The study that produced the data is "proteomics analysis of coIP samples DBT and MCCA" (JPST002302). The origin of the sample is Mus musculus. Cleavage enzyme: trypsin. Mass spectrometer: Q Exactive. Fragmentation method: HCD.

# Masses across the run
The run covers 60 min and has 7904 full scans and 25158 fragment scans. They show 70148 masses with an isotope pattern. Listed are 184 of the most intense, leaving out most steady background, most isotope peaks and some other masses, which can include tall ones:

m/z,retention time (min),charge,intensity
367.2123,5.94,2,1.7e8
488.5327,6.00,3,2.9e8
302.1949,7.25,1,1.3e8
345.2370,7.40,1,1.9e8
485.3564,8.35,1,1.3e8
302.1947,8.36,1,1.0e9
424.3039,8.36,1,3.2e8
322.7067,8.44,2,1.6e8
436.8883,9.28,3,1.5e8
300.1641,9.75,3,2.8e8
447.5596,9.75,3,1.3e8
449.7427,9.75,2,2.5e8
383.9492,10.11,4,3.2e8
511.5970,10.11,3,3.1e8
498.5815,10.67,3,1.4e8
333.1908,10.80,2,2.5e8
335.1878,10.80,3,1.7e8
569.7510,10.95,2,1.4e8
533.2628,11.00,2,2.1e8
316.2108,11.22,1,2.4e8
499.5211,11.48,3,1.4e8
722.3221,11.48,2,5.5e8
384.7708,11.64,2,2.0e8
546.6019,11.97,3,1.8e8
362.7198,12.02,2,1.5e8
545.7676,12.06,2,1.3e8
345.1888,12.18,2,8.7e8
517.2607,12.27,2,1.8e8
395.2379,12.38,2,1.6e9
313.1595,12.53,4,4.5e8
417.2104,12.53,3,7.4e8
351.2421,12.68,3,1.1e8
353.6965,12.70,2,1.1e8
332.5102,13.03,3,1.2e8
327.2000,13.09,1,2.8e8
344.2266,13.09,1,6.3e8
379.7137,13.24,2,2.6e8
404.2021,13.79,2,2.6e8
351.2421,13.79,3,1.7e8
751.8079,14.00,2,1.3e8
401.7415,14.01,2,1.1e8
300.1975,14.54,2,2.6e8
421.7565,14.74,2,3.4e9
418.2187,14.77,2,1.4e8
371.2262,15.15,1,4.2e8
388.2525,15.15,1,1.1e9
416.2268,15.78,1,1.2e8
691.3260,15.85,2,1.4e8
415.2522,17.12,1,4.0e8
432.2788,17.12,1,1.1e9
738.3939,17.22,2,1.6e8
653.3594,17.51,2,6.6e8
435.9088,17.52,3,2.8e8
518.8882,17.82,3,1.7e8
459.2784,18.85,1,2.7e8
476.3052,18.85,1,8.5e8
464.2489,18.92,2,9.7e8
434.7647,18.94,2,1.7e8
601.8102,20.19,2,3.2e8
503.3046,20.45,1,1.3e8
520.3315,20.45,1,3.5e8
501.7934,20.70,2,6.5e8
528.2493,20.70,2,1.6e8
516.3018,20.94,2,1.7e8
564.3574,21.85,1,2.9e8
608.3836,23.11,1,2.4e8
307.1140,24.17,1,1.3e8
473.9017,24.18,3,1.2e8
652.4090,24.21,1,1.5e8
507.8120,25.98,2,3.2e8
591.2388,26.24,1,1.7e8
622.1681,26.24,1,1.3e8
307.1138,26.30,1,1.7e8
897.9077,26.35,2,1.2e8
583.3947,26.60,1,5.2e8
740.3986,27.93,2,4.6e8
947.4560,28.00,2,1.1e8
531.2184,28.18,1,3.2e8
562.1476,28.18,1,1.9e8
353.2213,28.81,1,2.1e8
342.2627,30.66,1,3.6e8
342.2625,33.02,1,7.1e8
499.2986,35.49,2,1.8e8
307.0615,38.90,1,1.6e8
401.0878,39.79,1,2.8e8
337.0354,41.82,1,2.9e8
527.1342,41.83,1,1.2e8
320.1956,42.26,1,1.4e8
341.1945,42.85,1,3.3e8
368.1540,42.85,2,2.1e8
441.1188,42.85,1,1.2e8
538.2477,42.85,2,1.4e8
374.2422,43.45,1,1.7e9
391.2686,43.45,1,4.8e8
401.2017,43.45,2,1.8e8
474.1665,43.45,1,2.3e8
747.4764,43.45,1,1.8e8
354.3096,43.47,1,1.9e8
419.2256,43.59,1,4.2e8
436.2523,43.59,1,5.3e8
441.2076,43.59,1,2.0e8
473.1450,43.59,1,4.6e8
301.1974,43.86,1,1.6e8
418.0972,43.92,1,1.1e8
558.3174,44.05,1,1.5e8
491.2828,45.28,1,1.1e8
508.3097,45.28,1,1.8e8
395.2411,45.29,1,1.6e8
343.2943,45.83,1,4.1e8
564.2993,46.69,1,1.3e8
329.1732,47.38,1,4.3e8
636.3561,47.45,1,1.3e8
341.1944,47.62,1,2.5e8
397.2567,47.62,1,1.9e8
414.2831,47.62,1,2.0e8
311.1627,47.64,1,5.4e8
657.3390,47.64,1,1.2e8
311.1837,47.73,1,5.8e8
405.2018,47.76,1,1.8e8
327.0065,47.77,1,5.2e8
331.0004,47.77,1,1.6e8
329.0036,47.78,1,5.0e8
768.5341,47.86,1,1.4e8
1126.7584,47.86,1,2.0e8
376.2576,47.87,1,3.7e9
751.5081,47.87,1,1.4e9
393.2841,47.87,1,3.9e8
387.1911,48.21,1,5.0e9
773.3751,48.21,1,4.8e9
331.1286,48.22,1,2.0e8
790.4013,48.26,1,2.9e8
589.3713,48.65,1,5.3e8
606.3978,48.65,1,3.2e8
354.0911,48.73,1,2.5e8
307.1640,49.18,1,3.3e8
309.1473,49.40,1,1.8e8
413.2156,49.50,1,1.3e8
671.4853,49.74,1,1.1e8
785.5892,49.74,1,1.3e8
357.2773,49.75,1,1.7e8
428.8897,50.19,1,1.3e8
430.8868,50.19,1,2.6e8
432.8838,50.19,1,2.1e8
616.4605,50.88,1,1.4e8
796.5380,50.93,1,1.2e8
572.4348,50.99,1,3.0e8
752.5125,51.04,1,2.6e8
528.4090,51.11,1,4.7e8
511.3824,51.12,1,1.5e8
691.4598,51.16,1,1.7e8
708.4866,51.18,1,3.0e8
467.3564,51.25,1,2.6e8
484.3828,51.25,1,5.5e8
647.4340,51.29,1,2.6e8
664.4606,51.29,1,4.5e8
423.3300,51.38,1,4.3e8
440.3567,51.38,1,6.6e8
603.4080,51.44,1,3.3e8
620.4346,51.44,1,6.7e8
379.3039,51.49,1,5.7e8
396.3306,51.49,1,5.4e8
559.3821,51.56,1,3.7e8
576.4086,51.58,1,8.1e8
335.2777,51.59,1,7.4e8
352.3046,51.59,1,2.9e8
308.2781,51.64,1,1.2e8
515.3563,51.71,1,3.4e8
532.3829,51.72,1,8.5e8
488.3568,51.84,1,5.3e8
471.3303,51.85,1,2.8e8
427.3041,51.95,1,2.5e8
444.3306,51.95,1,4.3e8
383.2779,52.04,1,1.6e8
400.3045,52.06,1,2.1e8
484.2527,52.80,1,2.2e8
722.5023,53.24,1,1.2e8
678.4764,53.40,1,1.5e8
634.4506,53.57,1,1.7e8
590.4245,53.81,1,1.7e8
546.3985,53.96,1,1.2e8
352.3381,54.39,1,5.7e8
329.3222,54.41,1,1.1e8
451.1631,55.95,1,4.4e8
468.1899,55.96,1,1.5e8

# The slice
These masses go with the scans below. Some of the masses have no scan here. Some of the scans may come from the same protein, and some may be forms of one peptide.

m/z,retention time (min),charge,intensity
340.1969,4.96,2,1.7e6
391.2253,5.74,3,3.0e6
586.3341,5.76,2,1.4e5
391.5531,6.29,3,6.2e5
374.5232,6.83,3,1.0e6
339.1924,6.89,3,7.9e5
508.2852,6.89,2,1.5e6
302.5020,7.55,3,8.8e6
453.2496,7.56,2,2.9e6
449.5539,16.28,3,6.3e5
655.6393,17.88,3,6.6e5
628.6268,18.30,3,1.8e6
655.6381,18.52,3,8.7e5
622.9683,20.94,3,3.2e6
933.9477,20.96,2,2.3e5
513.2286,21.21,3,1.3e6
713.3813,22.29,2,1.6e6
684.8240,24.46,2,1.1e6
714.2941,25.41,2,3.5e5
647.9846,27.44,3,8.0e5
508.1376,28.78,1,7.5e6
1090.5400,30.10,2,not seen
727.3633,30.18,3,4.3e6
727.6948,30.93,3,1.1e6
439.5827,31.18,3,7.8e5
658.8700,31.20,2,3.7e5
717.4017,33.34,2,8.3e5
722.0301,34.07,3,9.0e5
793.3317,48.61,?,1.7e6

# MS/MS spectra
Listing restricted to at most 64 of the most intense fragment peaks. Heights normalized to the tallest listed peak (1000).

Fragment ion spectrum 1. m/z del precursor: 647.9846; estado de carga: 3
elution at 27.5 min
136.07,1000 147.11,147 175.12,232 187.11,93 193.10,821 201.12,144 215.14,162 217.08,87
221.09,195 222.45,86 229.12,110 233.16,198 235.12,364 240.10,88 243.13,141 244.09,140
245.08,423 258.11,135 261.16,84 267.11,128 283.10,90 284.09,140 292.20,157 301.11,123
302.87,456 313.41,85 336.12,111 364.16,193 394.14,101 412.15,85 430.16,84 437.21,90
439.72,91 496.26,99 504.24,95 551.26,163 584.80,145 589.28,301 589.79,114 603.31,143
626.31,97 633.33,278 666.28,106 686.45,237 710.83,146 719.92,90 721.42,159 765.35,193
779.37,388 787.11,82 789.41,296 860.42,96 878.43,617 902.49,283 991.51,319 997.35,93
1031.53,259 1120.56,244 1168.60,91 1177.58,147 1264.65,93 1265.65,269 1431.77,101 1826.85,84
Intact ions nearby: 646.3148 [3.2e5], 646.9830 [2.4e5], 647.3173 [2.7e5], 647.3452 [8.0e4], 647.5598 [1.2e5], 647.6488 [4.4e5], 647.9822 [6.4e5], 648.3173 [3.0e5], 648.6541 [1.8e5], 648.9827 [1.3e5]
Proposed peptide: GYDELVPHQ[Deamidated]ISVVAEER, 99%
Protein: Glycogen debranching enzyme (Agl, F8VPN4)
Peaks accounted for: 175.12 [y1], 504.24 [y4], 603.31 [y5], 789.41 [y7], 902.49 [y8], 1031.53 [y9], 1168.60 [y10], 584.80 [y10^2], 1265.65 [y11], 633.33 [y11^2], 221.09 [b2], 336.12 [b3], 193.10 [a2], 364.16 [internal-PHQ[Deamidated]], 136.07 [immonium Y]

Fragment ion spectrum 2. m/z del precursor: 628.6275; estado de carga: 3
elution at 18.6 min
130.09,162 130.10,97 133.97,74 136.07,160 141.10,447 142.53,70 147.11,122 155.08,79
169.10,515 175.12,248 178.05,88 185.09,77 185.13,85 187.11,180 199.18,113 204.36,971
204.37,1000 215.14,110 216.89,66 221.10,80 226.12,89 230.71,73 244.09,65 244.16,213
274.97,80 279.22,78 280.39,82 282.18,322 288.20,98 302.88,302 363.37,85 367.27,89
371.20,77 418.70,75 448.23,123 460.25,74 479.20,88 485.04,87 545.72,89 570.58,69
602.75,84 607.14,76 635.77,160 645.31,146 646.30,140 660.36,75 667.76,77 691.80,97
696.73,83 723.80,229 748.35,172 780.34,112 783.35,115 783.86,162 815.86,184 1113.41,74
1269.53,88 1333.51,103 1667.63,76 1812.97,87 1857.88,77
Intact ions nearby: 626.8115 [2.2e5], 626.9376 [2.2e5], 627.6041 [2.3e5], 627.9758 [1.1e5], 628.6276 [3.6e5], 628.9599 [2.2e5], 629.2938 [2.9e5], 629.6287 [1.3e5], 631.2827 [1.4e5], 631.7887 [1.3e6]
Proposed peptide: GVPALIENDQHM[Oxidation]N[Deamidated]C[Carbamidomethyl]IR, 60% / GVPALIENDQ[Deamidated]HM[Oxidation]NC[Carbamidomethyl]IR, 25% / anything else, 15%
Protein: Glycogen debranching enzyme (Agl, F8VPN4)
Peaks accounted for (best match): 175.12 [y1], 288.20 [y2], 448.23 [y3], 545.72 [y8^2], 602.75 [y9^2], 1333.51 [y10], 723.80 [y11^2], 780.34 [y12^2], 815.86 [y13^2], 646.30 [y5-CH4SO], 783.35 [y6-CH4SO], 691.80 [y11-CH4SO^2], 748.35 [y12-CH4SO^2], 783.86 [y13-CH4SO^2]

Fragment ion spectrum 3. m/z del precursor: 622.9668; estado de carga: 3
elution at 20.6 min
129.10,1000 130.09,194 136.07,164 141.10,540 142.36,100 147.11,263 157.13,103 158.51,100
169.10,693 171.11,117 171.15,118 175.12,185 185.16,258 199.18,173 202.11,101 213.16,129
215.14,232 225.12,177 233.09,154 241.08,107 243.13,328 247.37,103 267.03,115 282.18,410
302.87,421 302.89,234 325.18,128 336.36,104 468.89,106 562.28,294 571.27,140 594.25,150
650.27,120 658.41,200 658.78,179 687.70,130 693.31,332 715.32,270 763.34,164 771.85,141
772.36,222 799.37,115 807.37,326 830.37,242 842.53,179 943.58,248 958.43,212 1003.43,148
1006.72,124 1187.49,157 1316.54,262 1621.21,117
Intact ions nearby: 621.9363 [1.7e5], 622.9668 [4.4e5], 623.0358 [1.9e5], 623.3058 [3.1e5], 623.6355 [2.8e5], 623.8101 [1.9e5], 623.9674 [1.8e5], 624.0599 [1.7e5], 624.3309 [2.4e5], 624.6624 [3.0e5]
Proposed peptide: GVPALIENDQHMNC[Carbamidomethyl]IR, 99%
Protein: Glycogen debranching enzyme (Agl, F8VPN4)
Peaks accounted for: 175.12 [y1], 562.28 [y4], 693.31 [y5], 830.37 [y6], 958.43 [y7], 1187.49 [y9], 594.25 [y9^2], 1316.54 [y10], 658.78 [y10^2], 715.32 [y11^2], 771.85 [y12^2], 807.37 [y13^2], 325.18 [b4], 650.27 [y10-NH3^2], 763.34 [y12-NH3^2], 129.10 [a2], 282.18 [internal-PAL]

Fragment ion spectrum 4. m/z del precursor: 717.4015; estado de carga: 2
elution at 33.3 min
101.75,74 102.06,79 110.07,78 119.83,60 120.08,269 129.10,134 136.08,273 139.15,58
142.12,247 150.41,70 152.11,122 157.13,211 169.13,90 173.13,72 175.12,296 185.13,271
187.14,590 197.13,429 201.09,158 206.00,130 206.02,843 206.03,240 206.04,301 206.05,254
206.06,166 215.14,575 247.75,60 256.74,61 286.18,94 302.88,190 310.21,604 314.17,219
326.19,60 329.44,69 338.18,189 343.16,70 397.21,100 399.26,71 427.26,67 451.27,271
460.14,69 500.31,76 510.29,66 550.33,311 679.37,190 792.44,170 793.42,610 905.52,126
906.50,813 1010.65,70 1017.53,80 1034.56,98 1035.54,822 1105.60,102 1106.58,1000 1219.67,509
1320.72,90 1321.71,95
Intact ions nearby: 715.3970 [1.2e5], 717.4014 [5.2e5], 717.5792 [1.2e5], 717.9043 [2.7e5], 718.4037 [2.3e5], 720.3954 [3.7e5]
Proposed peptide: LTLAELNQ[Deamidated]VLYR, 98%
Protein: Glycogen debranching enzyme (Agl, F8VPN4)
Peaks accounted for: 175.12 [y1], 338.18 [y2], 451.27 [y3], 550.33 [y4], 679.37 [y5], 793.42 [y6], 397.21 [y6^2], 906.50 [y7], 1035.54 [y8], 1106.58 [y9], 1219.67 [y10], 1320.72 [y11], 215.14 [b2], 399.26 [b4], 1017.53 [y8-H2O], 197.13 [b2-H2O], 310.21 [b3-H2O], 510.29 [b5-H2O], 187.14 [a2], 157.13 [internal-LA-CO], 185.13 [internal-LA], 201.09 [internal-AE], 286.18 [internal-TLA], 314.17 [internal-LAE], 343.16 [internal-NQ[Deamidated]V], 427.26 [internal-LAEL], 102.06 [immonium E], 136.08 [immonium Y], 1321.71 [y11+i]

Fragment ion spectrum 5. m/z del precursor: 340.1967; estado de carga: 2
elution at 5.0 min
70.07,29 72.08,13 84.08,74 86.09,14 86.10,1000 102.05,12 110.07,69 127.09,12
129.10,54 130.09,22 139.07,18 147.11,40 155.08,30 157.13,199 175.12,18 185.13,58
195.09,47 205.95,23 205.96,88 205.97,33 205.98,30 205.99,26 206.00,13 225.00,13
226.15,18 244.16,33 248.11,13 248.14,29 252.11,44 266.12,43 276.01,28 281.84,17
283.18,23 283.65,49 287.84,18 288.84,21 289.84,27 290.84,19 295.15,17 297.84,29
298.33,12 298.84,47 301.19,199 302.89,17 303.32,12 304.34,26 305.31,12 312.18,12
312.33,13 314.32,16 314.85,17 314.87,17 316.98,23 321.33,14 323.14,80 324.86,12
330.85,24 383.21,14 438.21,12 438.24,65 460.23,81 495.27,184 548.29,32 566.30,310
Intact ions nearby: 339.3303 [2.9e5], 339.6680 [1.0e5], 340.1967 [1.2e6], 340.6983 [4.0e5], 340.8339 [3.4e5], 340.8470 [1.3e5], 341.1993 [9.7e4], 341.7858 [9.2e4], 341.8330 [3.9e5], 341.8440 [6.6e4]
Proposed peptide: LAGHGPK, 99%
Protein: Glycogen debranching enzyme (Agl, F8VPN4)
Peaks accounted for: 147.11 [y1], 244.16 [y2], 301.19 [y3], 438.24 [y4], 495.27 [y5], 248.14 [y5^2], 566.30 [y6], 283.65 [y6^2], 185.13 [b2], 129.10 [y1-H2O], 130.09 [y1-NH3], 226.15 [y2-H2O], 283.18 [y3-H2O], 157.13 [a2], 127.09 [internal-GP-CO], 155.08 [internal-GP], 195.09 [internal-GH], 252.11 [internal-GHG], 266.12 [internal-AGH], 323.14 [internal-AGHG], 70.07 [immonium P], 84.08 [immonium K-NH3], 86.10 [immonium L/I], 110.07 [immonium H]

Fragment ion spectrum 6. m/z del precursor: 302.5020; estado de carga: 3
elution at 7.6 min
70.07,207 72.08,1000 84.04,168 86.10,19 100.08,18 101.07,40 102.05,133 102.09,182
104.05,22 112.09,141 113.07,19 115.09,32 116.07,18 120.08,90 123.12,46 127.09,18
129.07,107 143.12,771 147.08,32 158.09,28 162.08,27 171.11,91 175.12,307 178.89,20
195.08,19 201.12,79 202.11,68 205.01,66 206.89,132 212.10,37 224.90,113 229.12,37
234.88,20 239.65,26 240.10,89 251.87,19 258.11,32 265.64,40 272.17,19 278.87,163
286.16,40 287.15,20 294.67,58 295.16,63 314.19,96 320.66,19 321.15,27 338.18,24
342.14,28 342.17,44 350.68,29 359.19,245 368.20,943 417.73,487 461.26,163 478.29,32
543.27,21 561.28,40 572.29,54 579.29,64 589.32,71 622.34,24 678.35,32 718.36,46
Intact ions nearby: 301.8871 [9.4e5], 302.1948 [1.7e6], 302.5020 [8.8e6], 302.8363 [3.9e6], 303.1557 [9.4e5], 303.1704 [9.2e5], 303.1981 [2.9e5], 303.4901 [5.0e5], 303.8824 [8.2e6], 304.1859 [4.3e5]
Proposed peptide: AVEQFRR, 90%
Protein: Glycogen debranching enzyme (Agl, F8VPN4)
Peaks accounted for: 175.12 [y1], 478.29 [y3], 239.65 [y3^2], 368.20 [y5^2], 417.73 [y6^2], 171.11 [b2], 158.09 [y1-NH3], 314.19 [y2-NH3], 461.26 [y3-NH3], 589.32 [y4-NH3], 295.16 [y4-NH3^2], 718.36 [y5-NH3], 359.19 [y5-H2O^2], 143.12 [a2], 201.12 [internal-VE-CO], 229.12 [internal-VE], 240.10 [internal-EQ-H2O], 258.11 [internal-EQ], 561.28 [internal-EQFR], 72.08 [immonium V], 84.04 [immonium E-H2O], 101.07 [immonium Q], 102.05 [immonium E], 112.09 [immonium R-NH3], 120.08 [immonium F]

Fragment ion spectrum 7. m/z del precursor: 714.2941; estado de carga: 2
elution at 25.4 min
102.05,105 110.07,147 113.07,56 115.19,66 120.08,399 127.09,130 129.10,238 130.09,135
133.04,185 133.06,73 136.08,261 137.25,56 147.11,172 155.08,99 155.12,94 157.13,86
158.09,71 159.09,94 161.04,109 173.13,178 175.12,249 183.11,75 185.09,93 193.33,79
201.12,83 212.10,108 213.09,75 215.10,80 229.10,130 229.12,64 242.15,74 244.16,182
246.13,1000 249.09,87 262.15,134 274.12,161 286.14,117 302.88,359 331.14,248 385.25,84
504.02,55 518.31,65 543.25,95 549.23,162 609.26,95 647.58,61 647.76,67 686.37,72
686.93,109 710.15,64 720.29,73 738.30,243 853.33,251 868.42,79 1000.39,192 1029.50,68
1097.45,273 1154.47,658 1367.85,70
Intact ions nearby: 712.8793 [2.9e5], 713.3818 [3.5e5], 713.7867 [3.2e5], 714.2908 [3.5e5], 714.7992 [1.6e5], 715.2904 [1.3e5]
Proposed peptide: C[Carbamidomethyl]LGPFDEW[Dioxidation]ESR, 90%
Protein: Glycogen debranching enzyme (Agl, F8VPN4)
Peaks accounted for: 175.12 [y1], 262.15 [y2], 609.26 [y4], 738.30 [y5], 853.33 [y6], 1000.39 [y7], 1097.45 [y8], 549.23 [y8^2], 1154.47 [y9], 274.12 [b2], 331.14 [b3], 158.09 [y1-NH3], 720.29 [y5-H2O], 133.04 [a1], 246.13 [a2], 127.09 [internal-GP-CO], 155.08 [internal-GP], 102.05 [immonium E], 120.08 [immonium F], 159.09 [immonium W]

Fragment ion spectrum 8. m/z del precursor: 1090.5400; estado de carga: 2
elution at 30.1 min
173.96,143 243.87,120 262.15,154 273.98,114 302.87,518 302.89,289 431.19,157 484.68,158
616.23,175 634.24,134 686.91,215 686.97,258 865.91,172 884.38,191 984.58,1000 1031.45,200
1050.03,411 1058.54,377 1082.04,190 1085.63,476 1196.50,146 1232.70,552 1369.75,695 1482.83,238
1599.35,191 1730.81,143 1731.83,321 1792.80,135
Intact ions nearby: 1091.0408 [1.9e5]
Proposed peptide: ESGYNM[Oxidation]IHFTPLQTLGLSR, 90%
Protein: Glycogen debranching enzyme (Agl, F8VPN4)
Peaks accounted for: 262.15 [y2], 984.58 [y9], 1085.63 [y10], 1232.70 [y11], 1369.75 [y12], 1482.83 [y13], 1196.50 [b10], 634.24 [b6-CH4SO], 884.38 [b8-CH4SO], 1031.45 [b9-CH4SO], 1730.81 [b15-H2O], 865.91 [b15-H2O^2], 1058.54 [p-CH4SO^2], 1082.04 [p-NH3^2]

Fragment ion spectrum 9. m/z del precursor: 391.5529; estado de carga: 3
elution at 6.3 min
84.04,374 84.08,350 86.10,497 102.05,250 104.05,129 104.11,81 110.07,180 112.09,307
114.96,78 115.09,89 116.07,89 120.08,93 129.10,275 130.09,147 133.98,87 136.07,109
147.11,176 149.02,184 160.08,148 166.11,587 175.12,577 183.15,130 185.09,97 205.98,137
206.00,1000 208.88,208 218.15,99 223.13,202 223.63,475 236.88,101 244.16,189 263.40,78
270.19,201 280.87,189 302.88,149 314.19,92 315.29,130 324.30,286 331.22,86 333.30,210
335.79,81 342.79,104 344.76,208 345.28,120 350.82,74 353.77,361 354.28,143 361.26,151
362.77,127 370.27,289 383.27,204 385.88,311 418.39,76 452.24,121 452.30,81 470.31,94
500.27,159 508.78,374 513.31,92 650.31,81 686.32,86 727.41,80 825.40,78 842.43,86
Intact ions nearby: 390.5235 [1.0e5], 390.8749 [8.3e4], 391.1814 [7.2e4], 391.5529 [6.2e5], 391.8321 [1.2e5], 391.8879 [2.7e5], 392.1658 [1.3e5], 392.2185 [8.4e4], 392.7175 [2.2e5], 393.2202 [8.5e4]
Proposed peptide: RLLSQEN[Deamidated]RR, 98%
Protein: Glycogen debranching enzyme (Agl, F8VPN4)
Peaks accounted for: 175.12 [y1], 331.22 [y2], 166.11 [y2^2], 223.63 [y3^2], 452.24 [y7^2], 508.78 [y8^2], 270.19 [b2], 383.27 [b3], 470.31 [b4], 727.41 [b6], 842.43 [b7], 314.19 [y2-NH3], 686.32 [y5-NH3], 500.27 [y8-NH3^2], 452.30 [b4-H2O], 385.88 [p-NH3^3], 84.04 [immonium E-H2O], 86.10 [immonium L/I], 102.05 [immonium E], 112.09 [immonium R-NH3]

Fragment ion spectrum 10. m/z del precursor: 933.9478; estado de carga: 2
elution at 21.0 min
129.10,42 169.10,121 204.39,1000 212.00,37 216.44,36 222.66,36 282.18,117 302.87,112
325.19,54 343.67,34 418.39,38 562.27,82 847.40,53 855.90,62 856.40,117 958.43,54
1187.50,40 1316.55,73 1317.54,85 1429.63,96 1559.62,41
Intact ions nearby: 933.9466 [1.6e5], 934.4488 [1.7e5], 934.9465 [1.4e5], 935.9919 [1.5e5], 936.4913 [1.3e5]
The same neutral mass as scan 3, in a different charge state and at about the same time. Shared peaks include scan 3's b4, y4, y7, y9 and y10.
Proposed peptide: GVPALIENDQHMNC[Carbamidomethyl]IR, 90%
Protein: Glycogen debranching enzyme (Agl, F8VPN4)
Peaks accounted for: 562.27 [y4], 958.43 [y7], 1187.50 [y9], 1316.55 [y10], 1429.63 [y11], 855.90 [y14^2], 325.19 [b4], 847.40 [y14-NH3^2], 129.10 [a2], 282.18 [internal-PAL], 856.40 [y14^2+i]

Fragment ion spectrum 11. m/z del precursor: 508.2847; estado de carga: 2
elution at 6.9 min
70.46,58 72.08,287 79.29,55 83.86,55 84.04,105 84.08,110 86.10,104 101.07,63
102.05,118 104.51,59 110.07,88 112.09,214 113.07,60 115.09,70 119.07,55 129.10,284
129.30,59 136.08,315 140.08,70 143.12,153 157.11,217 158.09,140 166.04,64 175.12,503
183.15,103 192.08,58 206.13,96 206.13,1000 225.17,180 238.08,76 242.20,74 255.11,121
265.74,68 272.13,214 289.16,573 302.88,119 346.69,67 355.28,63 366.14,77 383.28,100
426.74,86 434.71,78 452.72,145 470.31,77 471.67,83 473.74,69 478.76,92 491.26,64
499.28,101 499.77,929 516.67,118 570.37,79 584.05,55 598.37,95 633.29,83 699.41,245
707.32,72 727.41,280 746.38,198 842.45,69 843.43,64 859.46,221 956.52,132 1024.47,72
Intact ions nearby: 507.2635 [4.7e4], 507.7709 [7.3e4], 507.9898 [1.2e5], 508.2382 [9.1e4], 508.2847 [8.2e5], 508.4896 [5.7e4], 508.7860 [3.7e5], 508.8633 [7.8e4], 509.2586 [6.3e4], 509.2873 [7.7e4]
Against scan 9, this peptide measures about 157.08 Da lighter. The peaks in common include scan 9's b3, b4, b6 and y1.
Proposed peptide: RLLSQENR, 99%
Protein: Glycogen debranching enzyme (Agl, F8VPN4)
Peaks accounted for: 175.12 [y1], 289.16 [y2], 633.29 [y5], 746.38 [y6], 859.46 [y7], 383.28 [b3], 470.31 [b4], 598.37 [b5], 727.41 [b6], 157.11 [y1-H2O], 158.09 [y1-NH3], 272.13 [y2-NH3], 242.20 [a2], 355.28 [a3], 570.37 [a5], 699.41 [a6], 499.28 [p-H2O^2], 499.77 [p-NH3^2], 84.04 [immonium E-H2O], 86.10 [immonium L/I], 101.07 [immonium Q], 102.05 [immonium E], 112.09 [immonium R-NH3]

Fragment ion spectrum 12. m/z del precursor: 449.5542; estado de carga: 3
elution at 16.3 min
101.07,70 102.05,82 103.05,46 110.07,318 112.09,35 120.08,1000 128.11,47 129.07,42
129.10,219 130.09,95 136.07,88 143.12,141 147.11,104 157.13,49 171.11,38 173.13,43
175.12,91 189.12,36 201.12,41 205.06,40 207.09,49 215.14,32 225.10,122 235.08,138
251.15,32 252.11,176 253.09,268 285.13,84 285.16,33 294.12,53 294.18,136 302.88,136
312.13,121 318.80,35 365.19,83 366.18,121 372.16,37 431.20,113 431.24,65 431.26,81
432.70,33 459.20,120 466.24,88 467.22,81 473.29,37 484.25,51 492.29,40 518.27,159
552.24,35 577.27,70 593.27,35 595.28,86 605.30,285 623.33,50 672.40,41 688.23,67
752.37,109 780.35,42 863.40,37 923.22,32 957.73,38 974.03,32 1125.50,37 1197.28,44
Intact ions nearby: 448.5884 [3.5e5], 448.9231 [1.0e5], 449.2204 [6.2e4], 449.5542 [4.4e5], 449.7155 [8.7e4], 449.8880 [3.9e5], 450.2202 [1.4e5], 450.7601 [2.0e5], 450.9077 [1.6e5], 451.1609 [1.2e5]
Proposed peptide: NHLTQ[Deamidated]FSSHFK, 60% / N[Deamidated]HLTQFSSHFK, 35%
Protein: Glycogen debranching enzyme (Agl, F8VPN4)
Peaks accounted for (best match): 147.11 [y1], 294.18 [y2], 431.24 [y3], 518.27 [y4], 605.30 [y5], 752.37 [y6], 252.11 [b2], 365.19 [b3], 466.24 [b4], 595.28 [b5], 129.10 [y1-H2O], 130.09 [y1-NH3], 863.40 [y7-H2O], 235.08 [b2-NH3], 577.27 [b5-H2O], 207.09 [internal-SH-H2O], 215.14 [internal-LT], 225.10 [internal-SH], 251.15 [internal-HL], 285.13 [internal-HF], 294.12 [internal-SSH-H2O], 312.13 [internal-SSH], 372.16 [internal-SHF], 459.20 [internal-FSSH], 110.07 [immonium H], 120.08 [immonium F]

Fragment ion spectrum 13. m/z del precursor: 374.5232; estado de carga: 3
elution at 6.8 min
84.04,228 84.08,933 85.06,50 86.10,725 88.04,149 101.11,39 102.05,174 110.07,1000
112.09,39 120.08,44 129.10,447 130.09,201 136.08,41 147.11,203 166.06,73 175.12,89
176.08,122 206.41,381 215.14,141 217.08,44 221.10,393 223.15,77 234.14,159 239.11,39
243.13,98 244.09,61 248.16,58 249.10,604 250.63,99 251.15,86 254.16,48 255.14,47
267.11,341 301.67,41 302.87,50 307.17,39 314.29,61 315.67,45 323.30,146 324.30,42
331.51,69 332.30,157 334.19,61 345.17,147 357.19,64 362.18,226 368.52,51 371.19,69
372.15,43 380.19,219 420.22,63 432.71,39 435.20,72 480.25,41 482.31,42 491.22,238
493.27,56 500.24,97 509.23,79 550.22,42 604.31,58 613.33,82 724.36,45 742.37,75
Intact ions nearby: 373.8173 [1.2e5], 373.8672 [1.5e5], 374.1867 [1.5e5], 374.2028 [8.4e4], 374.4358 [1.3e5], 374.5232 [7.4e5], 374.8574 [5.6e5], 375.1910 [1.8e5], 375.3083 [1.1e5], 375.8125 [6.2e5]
Proposed peptide: EHIQ[Deamidated]LHESK, 99%
Protein: Glycogen debranching enzyme (Agl, F8VPN4)
Peaks accounted for: 147.11 [y1], 234.14 [y2], 500.24 [y4], 250.63 [y4^2], 613.33 [y5], 307.17 [y5^2], 742.37 [y6], 331.51 [y8^3], 267.11 [b2], 380.19 [b3], 509.23 [b4], 129.10 [y1-H2O], 130.09 [y1-NH3], 345.17 [y3-H2O], 724.36 [y6-H2O], 249.10 [b2-H2O], 362.18 [b3-H2O], 491.22 [b4-H2O], 604.31 [b5-H2O], 371.19 [b6-H2O^2], 102.05 [a1], 239.11 [a2], 368.52 [p-H2O^3], 215.14 [internal-IQ[Deamidated]-CO], 217.08 [internal-ES], 223.15 [internal-HI-CO], 243.13 [internal-IQ[Deamidated]], 251.15 [internal-HI], 493.27 [internal-HIQ[Deamidated]L], 84.04 [immonium E-H2O], 84.08 [immonium K-NH3], 86.10 [immonium L/I], 101.11 [immonium K], 110.07 [immonium H]

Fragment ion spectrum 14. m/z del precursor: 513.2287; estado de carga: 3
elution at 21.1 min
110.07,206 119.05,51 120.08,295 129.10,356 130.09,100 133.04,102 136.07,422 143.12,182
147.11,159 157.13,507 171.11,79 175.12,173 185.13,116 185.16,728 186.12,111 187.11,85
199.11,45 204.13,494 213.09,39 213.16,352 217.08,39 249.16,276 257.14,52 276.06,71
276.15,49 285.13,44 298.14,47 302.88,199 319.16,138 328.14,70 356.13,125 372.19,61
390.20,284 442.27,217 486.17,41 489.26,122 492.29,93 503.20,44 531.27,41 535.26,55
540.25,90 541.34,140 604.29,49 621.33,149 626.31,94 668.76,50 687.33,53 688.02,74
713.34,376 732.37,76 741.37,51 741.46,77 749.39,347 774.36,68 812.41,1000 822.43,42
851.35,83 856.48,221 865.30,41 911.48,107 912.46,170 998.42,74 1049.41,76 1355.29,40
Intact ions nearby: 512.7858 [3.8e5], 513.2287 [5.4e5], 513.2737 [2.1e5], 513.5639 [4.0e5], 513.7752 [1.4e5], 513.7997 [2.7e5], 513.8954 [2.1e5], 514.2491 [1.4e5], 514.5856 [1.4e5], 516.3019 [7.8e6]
Proposed peptide: ALW[Dioxidation]HFSC[Carbamidomethyl]DVADGK, 85% / anything else, 15%
Protein: Glycogen debranching enzyme (Agl, F8VPN4)
Peaks accounted for: 147.11 [y1], 204.13 [y2], 319.16 [y3], 390.20 [y4], 489.26 [y5], 604.29 [y6], 851.35 [y8], 998.42 [y9], 185.13 [b2], 540.25 [b4], 687.33 [b5], 774.36 [b6], 1049.41 [b8], 129.10 [y1-H2O], 130.09 [y1-NH3], 186.12 [y2-H2O], 187.11 [y2-NH3], 372.19 [y4-H2O], 668.76 [y11-NH3^2], 157.13 [a2], 503.20 [internal-W[Dioxidation]HF], 110.07 [immonium H], 120.08 [immonium F], 133.04 [immonium C(cam)]

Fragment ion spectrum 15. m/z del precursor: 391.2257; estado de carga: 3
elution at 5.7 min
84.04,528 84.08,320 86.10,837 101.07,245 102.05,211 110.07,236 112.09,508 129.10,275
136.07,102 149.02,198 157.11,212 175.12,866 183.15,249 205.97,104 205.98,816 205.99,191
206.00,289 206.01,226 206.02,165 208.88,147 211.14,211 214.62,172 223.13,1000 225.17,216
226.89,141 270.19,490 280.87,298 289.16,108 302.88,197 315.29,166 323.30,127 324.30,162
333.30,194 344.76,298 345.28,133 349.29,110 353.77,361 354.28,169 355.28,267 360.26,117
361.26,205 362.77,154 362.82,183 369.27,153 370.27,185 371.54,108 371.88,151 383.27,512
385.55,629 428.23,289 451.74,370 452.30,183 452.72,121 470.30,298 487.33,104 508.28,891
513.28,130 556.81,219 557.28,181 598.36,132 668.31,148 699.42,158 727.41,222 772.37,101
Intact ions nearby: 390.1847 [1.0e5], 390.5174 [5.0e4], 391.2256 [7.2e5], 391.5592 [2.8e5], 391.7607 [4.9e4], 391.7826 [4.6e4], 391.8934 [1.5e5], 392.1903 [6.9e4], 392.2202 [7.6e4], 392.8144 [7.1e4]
Relative to scan 9, this peptide measures about 0.98 Da lighter. The peaks in common include scan 9's b2, b3, b4, b6 and y1. Moved by the same mass, divided by the ion's charge: that scan's y3^2 to 223.13, y7^2 to 451.74, y8^2 to 508.28.
Proposed peptide: RLLSQENRR, 99%
Protein: Glycogen debranching enzyme (Agl, F8VPN4)
Peaks accounted for: 175.12 [y1], 223.13 [y3^2], 451.74 [y7^2], 508.28 [y8^2], 270.19 [b2], 383.27 [b3], 470.30 [b4], 598.36 [b5], 727.41 [b6], 157.11 [y1-H2O], 428.23 [y3-NH3], 214.62 [y3-NH3^2], 557.28 [y4-NH3], 772.37 [y6-NH3], 452.30 [b4-H2O], 355.28 [a3], 699.42 [a6], 385.55 [p-NH3^3], 84.04 [immonium E-H2O], 86.10 [immonium L/I], 101.07 [immonium Q], 102.05 [immonium E], 112.09 [immonium R-NH3]

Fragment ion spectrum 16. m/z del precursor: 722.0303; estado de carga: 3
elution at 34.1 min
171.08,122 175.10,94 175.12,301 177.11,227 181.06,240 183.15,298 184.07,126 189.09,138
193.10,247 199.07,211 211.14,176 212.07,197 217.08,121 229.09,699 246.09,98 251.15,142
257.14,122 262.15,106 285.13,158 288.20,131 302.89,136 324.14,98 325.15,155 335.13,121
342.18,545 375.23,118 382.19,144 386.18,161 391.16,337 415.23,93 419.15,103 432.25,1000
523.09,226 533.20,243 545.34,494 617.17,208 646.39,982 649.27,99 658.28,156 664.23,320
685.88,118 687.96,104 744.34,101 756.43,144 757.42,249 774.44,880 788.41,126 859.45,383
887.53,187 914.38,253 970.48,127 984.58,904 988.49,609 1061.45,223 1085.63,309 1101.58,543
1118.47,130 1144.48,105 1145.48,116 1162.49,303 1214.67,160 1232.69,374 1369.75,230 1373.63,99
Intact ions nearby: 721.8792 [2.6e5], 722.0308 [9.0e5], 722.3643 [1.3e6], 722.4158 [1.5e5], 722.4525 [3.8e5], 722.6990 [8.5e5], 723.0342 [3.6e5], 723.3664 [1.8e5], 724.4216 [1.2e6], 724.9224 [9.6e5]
Compared with scan 8, this peptide measures about 16.00 Da lighter. Shared peaks include that scan's y2, y9, y10, y11 and y12.
Proposed peptide: ESGYNMIHFTPLQTLGLSR, 99%
Protein: Glycogen debranching enzyme (Agl, F8VPN4)
Peaks accounted for: 175.12 [y1], 262.15 [y2], 375.23 [y3], 432.25 [y4], 545.34 [y5], 646.39 [y6], 774.44 [y7], 887.53 [y8], 984.58 [y9], 1085.63 [y10], 1232.69 [y11], 1369.75 [y12], 217.08 [b2], 415.23 [y4-NH3], 756.43 [y7-H2O], 757.42 [y7-NH3], 199.07 [b2-H2O], 419.15 [b4-H2O], 533.20 [b5-H2O], 664.23 [b6-H2O], 914.38 [b8-H2O], 1061.45 [b9-H2O], 1162.49 [b10-H2O], 189.09 [a2], 183.15 [internal-PL-CO], 211.14 [internal-PL], 246.09 [internal-NM], 251.15 [internal-IH], 257.14 [internal-HF-CO], 285.13 [internal-HF], 335.13 [internal-GYN], 382.19 [internal-MIH], 386.18 [internal-HFT]

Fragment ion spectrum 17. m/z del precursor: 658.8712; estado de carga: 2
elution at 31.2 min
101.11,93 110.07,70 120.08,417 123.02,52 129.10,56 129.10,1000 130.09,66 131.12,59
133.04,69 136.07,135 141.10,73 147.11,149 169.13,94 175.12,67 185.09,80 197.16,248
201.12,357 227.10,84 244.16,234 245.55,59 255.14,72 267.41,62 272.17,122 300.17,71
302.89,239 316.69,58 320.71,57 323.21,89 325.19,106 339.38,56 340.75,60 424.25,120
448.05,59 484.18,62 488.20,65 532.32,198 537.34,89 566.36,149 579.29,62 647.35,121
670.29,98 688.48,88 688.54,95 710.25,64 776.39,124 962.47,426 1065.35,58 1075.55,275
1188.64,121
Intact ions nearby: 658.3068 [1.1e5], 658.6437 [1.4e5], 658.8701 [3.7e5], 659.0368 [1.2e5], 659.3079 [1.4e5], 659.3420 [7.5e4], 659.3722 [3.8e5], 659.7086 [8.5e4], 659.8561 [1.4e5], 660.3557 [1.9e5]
Proposed peptide: KIIWEDIFPR, 99%
Protein: Glycogen debranching enzyme (Agl, F8VPN4)
Peaks accounted for: 175.12 [y1], 272.17 [y2], 532.32 [y4], 647.35 [y5], 776.39 [y6], 962.47 [y7], 1075.55 [y8], 1188.64 [y9], 255.14 [y2-NH3], 101.11 [a1], 120.08 [immonium F]

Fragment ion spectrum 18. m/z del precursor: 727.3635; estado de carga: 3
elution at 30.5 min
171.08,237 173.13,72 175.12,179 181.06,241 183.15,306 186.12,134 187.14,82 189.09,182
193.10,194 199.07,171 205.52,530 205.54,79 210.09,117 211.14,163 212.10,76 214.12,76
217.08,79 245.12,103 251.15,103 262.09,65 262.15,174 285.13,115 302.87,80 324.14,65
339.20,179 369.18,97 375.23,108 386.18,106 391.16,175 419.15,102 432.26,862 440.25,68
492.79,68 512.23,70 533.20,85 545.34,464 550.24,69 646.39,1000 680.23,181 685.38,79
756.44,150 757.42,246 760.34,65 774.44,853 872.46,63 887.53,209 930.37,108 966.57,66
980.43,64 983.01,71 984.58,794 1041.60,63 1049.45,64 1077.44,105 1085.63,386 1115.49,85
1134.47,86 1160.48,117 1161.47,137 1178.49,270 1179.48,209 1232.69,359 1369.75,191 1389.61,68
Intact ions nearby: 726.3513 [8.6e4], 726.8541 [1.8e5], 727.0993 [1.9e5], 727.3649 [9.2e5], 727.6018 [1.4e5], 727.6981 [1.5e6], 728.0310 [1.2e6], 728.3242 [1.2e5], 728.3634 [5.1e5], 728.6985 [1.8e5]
The same neutral mass as scan 8, at another charge and at about the same time. Recurring here: that scan's y2, y9, y10, y11 and y12.
Proposed peptide: ESGYNM[Oxidation]IHFTPLQTLGLSR, 99%
Protein: Glycogen debranching enzyme (Agl, F8VPN4)
Peaks accounted for: 175.12 [y1], 262.15 [y2], 375.23 [y3], 432.26 [y4], 545.34 [y5], 646.39 [y6], 774.44 [y7], 887.53 [y8], 984.58 [y9], 492.79 [y9^2], 1085.63 [y10], 1232.69 [y11], 1369.75 [y12], 685.38 [y12^2], 872.46 [y15^2], 217.08 [b2], 245.12 [y2-NH3], 756.44 [y7-H2O], 757.42 [y7-NH3], 966.57 [y9-H2O], 199.07 [b2-H2O], 419.15 [b4-H2O], 533.20 [b5-H2O], 680.23 [b6-H2O], 930.37 [b8-H2O], 1077.44 [b9-H2O], 1178.49 [b10-H2O], 1179.48 [b10-NH3], 1389.61 [b12-NH3], 189.09 [a2], 183.15 [internal-PL-CO], 211.14 [internal-PL], 251.15 [internal-IH], 262.09 [internal-NM[Oxidation]], 285.13 [internal-HF], 339.20 [internal-PLQ], 386.18 [internal-HFT], 440.25 [internal-TPLQ], 512.23 [internal-NM[Oxidation]IH]

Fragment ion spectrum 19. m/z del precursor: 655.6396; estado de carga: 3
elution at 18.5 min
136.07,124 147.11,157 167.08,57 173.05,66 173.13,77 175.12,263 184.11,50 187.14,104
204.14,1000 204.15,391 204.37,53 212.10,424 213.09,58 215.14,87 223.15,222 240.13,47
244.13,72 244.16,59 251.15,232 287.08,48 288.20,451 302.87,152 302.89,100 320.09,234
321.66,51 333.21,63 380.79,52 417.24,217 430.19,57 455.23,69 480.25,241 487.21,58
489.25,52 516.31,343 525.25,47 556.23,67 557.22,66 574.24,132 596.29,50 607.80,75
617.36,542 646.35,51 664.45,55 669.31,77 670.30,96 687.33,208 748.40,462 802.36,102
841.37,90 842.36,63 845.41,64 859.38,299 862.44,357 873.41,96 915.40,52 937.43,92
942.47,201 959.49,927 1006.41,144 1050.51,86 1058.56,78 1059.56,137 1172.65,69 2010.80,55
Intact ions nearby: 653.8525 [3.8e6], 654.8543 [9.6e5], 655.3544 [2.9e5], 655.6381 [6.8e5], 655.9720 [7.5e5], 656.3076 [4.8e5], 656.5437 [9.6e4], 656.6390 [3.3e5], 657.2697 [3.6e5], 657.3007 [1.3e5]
Proposed peptide: KDENSIN[Deamidated]GM[Oxidation]PNMTVELR, 99%
Protein: Glycogen debranching enzyme (Agl, F8VPN4)
Peaks accounted for: 175.12 [y1], 288.20 [y2], 417.24 [y3], 516.31 [y4], 617.36 [y5], 748.40 [y6], 862.44 [y7], 959.49 [y8], 480.25 [y8^2], 244.13 [b2], 487.21 [b4], 574.24 [b5], 687.33 [b6], 802.36 [b7], 859.38 [b8], 430.19 [b8^2], 1006.41 [b9], 845.41 [y7-NH3], 942.47 [y8-NH3], 556.23 [b5-H2O], 557.22 [b5-NH3], 669.31 [b6-H2O], 670.30 [b6-NH3], 841.37 [b8-H2O], 842.36 [b8-NH3], 173.05 [internal-N[Deamidated]G], 184.11 [internal-PN-CO], 212.10 [internal-PN], 320.09 [internal-N[Deamidated]GM[Oxidation]]

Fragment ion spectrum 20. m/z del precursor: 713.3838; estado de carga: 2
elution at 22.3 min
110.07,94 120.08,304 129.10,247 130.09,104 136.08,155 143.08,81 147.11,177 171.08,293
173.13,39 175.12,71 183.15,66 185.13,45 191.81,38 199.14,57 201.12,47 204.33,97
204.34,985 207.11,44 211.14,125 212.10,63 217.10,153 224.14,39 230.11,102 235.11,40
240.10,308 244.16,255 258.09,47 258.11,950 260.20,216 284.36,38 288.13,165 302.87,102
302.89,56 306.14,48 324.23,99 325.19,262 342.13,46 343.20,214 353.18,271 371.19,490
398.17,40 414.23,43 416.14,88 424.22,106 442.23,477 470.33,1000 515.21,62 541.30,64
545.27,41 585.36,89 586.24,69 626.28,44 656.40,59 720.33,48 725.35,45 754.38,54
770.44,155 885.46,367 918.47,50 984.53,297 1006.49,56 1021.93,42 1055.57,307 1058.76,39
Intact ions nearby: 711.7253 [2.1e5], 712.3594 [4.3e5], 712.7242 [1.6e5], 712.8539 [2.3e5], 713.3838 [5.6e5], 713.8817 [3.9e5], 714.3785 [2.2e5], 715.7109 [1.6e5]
Proposed peptide: [Delta:H(2)C(2)]-SGSLAVDNADPILK, 85% / anything else, 15%
Protein: Glycogen debranching enzyme (Agl, F8VPN4)
Peaks accounted for: 147.11 [y1], 260.20 [y2], 470.33 [y4], 585.36 [y5], 656.40 [y6], 770.44 [y7], 885.46 [y8], 984.53 [y9], 1055.57 [y10], 171.08 [b2], 258.11 [b3], 371.19 [b4], 442.23 [b5], 541.30 [b6], 129.10 [y1-H2O], 130.09 [y1-NH3], 240.10 [b3-H2O], 353.18 [b4-H2O], 424.22 [b5-H2O], 143.08 [a2], 230.11 [a3], 343.20 [a4], 414.23 [a5], 173.13 [internal-SL-CO], 183.15 [internal-PI-CO], 185.13 [internal-LA], 201.12 [internal-SL], 211.14 [internal-PI], 324.23 [internal-PIL], 398.17 [internal-NADP], 416.14 [internal-DNAD]

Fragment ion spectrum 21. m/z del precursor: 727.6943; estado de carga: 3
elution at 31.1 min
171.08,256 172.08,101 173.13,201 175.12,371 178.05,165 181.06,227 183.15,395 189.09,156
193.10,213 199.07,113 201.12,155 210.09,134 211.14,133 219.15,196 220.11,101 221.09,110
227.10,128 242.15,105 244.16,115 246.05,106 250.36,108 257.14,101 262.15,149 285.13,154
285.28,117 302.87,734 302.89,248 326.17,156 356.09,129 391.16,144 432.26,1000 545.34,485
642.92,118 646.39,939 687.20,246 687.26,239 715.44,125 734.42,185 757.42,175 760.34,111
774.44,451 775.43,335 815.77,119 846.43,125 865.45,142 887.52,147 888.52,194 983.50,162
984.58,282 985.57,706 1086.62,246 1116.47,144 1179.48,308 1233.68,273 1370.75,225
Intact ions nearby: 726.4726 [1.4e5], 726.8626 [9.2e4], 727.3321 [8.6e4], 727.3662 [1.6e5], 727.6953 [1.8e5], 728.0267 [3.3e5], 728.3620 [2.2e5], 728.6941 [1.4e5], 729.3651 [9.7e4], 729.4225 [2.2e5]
Compared with scan 18, this peptide measures about 0.99 Da heavier. The peaks in common include scan 18's y1, y2, y4, y5 and y6. Shifted by that mass: scan 18's y7 to 775.43, y8 to 888.52, y9 to 985.57, y10 to 1086.62, y11 to 1233.68.
Proposed peptide: ESGYNM[Oxidation]IHFTPLQ[Deamidated]TLGLSR, 85% / anything else, 15%
Protein: Glycogen debranching enzyme (Agl, F8VPN4)
Peaks accounted for: 175.12 [y1], 262.15 [y2], 432.26 [y4], 545.34 [y5], 646.39 [y6], 775.43 [y7], 888.52 [y8], 985.57 [y9], 1086.62 [y10], 1233.68 [y11], 1370.75 [y12], 757.42 [y7-H2O], 199.07 [b2-H2O], 1179.48 [b10-NH3], 189.09 [a2], 173.13 [internal-LS-CO], 183.15 [internal-PL-CO], 193.10 [internal-GY-CO], 201.12 [internal-LS], 211.14 [internal-PL], 221.09 [internal-GY], 285.13 [internal-HF]

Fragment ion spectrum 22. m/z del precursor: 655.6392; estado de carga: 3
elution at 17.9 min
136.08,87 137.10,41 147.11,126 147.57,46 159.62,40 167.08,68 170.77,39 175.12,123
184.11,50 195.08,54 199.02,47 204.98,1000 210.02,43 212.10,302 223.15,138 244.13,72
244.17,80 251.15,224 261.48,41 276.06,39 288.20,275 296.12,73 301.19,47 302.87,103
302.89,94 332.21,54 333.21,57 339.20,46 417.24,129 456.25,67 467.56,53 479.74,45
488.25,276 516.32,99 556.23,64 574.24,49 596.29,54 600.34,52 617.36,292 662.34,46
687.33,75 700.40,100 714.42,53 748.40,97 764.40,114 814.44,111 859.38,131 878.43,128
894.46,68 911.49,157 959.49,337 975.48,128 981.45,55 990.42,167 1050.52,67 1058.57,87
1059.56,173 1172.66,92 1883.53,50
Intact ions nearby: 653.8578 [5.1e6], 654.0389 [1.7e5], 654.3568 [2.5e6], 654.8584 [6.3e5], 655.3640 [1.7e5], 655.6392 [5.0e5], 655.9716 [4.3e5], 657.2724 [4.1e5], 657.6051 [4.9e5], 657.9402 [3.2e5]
The same precursor as scan 19. A modification may sit on another residue here, which would move the fragments between the two sites. Shared peaks include that scan's b5, b6, b8, y1, y2, y3, y4 and y5.
Proposed peptide: KDENSIN[Deamidated]GMPNM[Oxidation]TVELR, 90%
Protein: Glycogen debranching enzyme (Agl, F8VPN4)
Peaks accounted for: 175.12 [y1], 288.20 [y2], 417.24 [y3], 516.32 [y4], 617.36 [y5], 764.40 [y6], 878.43 [y7], 975.48 [y8], 488.25 [y8^2], 244.13 [b2], 574.24 [b5], 687.33 [b6], 859.38 [b8], 990.42 [b9], 600.34 [y5-NH3], 700.40 [y6-CH4SO], 814.44 [y7-CH4SO], 911.49 [y8-CH4SO], 456.25 [y8-CH4SO^2], 479.74 [y8-NH3^2], 556.23 [b5-H2O]

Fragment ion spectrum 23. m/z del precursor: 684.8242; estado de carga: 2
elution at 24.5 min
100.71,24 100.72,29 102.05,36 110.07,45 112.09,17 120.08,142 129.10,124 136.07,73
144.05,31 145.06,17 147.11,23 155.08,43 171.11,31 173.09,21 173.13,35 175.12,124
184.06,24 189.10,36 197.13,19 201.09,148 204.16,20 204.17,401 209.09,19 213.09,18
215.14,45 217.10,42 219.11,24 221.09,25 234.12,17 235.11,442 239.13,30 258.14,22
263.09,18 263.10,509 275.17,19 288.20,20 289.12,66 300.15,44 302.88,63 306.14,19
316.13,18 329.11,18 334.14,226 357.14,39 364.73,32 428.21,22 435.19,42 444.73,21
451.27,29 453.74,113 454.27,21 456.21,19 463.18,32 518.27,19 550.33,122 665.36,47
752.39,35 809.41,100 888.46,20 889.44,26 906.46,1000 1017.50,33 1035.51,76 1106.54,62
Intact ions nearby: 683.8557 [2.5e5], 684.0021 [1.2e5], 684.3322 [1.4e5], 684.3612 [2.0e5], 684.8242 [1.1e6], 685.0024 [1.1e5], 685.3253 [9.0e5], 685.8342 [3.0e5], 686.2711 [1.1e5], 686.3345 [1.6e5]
Proposed peptide: N[Deamidated]FAEPGSDVYLR, 99%
Protein: Glycogen debranching enzyme (Agl, F8VPN4)
Peaks accounted for: 175.12 [y1], 288.20 [y2], 451.27 [y3], 550.33 [y4], 665.36 [y5], 752.39 [y6], 809.41 [y7], 906.46 [y8], 453.74 [y8^2], 1035.51 [y9], 1106.54 [y10], 263.10 [b2], 334.14 [b3], 463.18 [b4], 888.46 [y8-H2O], 889.44 [y8-NH3], 444.73 [y8-H2O^2], 1017.50 [y9-H2O], 316.13 [b3-H2O], 235.11 [a2], 306.14 [a3], 435.19 [a4], 145.06 [internal-GS], 155.08 [internal-PG], 173.09 [internal-AE-CO], 201.09 [internal-AE], 219.11 [internal-FA], 357.14 [internal-PGSD], 456.21 [internal-PGSDV], 102.05 [immonium E], 112.09 [immonium R-NH3], 120.08 [immonium F], 136.07 [immonium Y]

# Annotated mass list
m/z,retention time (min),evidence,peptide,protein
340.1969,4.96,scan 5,LAGHGPK,Agl
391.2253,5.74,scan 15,RLLSQENRR,Agl
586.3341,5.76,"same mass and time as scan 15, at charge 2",RLLSQENRR,Agl
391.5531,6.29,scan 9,RLLSQEN[Deamidated]RR,Agl
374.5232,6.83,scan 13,EHIQ[Deamidated]LHESK,Agl
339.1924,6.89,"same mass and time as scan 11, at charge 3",RLLSQENR,Agl
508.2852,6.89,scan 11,RLLSQENR,Agl
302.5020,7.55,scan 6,AVEQFRR,Agl
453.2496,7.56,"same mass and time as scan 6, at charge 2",AVEQFRR,Agl
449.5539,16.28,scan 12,NHLTQ[Deamidated]FSSHFK (site uncertain),Agl
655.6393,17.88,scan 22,KDENSIN[Deamidated]GMPNM[Oxidation]TVELR,Agl
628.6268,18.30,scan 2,GVPALIENDQHM[Oxidation]N[Deamidated]C[Carbamidomethyl]IR (site uncertain),Agl
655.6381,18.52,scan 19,KDENSIN[Deamidated]GM[Oxidation]PNMTVELR,Agl
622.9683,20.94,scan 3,GVPALIENDQHMNC[Carbamidomethyl]IR,Agl
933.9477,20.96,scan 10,GVPALIENDQHMNC[Carbamidomethyl]IR,Agl
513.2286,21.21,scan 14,ALW[Dioxidation]HFSC[Carbamidomethyl]DVADGK,Agl
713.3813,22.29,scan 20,[Delta:H(2)C(2)]-SGSLAVDNADPILK,Agl
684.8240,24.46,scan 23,N[Deamidated]FAEPGSDVYLR,Agl
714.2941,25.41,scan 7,C[Carbamidomethyl]LGPFDEW[Dioxidation]ESR,Agl
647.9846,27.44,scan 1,GYDELVPHQ[Deamidated]ISVVAEER,Agl
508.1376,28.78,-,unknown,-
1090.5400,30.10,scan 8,ESGYNM[Oxidation]IHFTPLQTLGLSR,Agl
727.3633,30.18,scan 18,ESGYNM[Oxidation]IHFTPLQTLGLSR,Agl
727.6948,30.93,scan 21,ESGYNM[Oxidation]IHFTPLQ[Deamidated]TLGLSR,Agl
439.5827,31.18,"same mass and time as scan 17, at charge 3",KIIWEDIFPR,Agl
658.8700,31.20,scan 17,KIIWEDIFPR,Agl
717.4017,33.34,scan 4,LTLAELNQ[Deamidated]VLYR,Agl
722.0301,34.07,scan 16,ESGYNMIHFTPLQTLGLSR,Agl
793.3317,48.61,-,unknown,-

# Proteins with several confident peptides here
- Scans 1, 2, 3, 4, 5, 6, 7, 8, 9, 10, 11, 12, 13, 14, 15, 16, 17, 18, 19, 20, 21, 22 and 23: 16 peptides of Glycogen debranching enzyme (Agl, F8VPN4). These scans cover residues 136-146, 152-170, 253-265, 270-295, 309-323, 409-415, 470-481, 659-675, 791-816, 865-889 and 899-910 of its 1532 residues.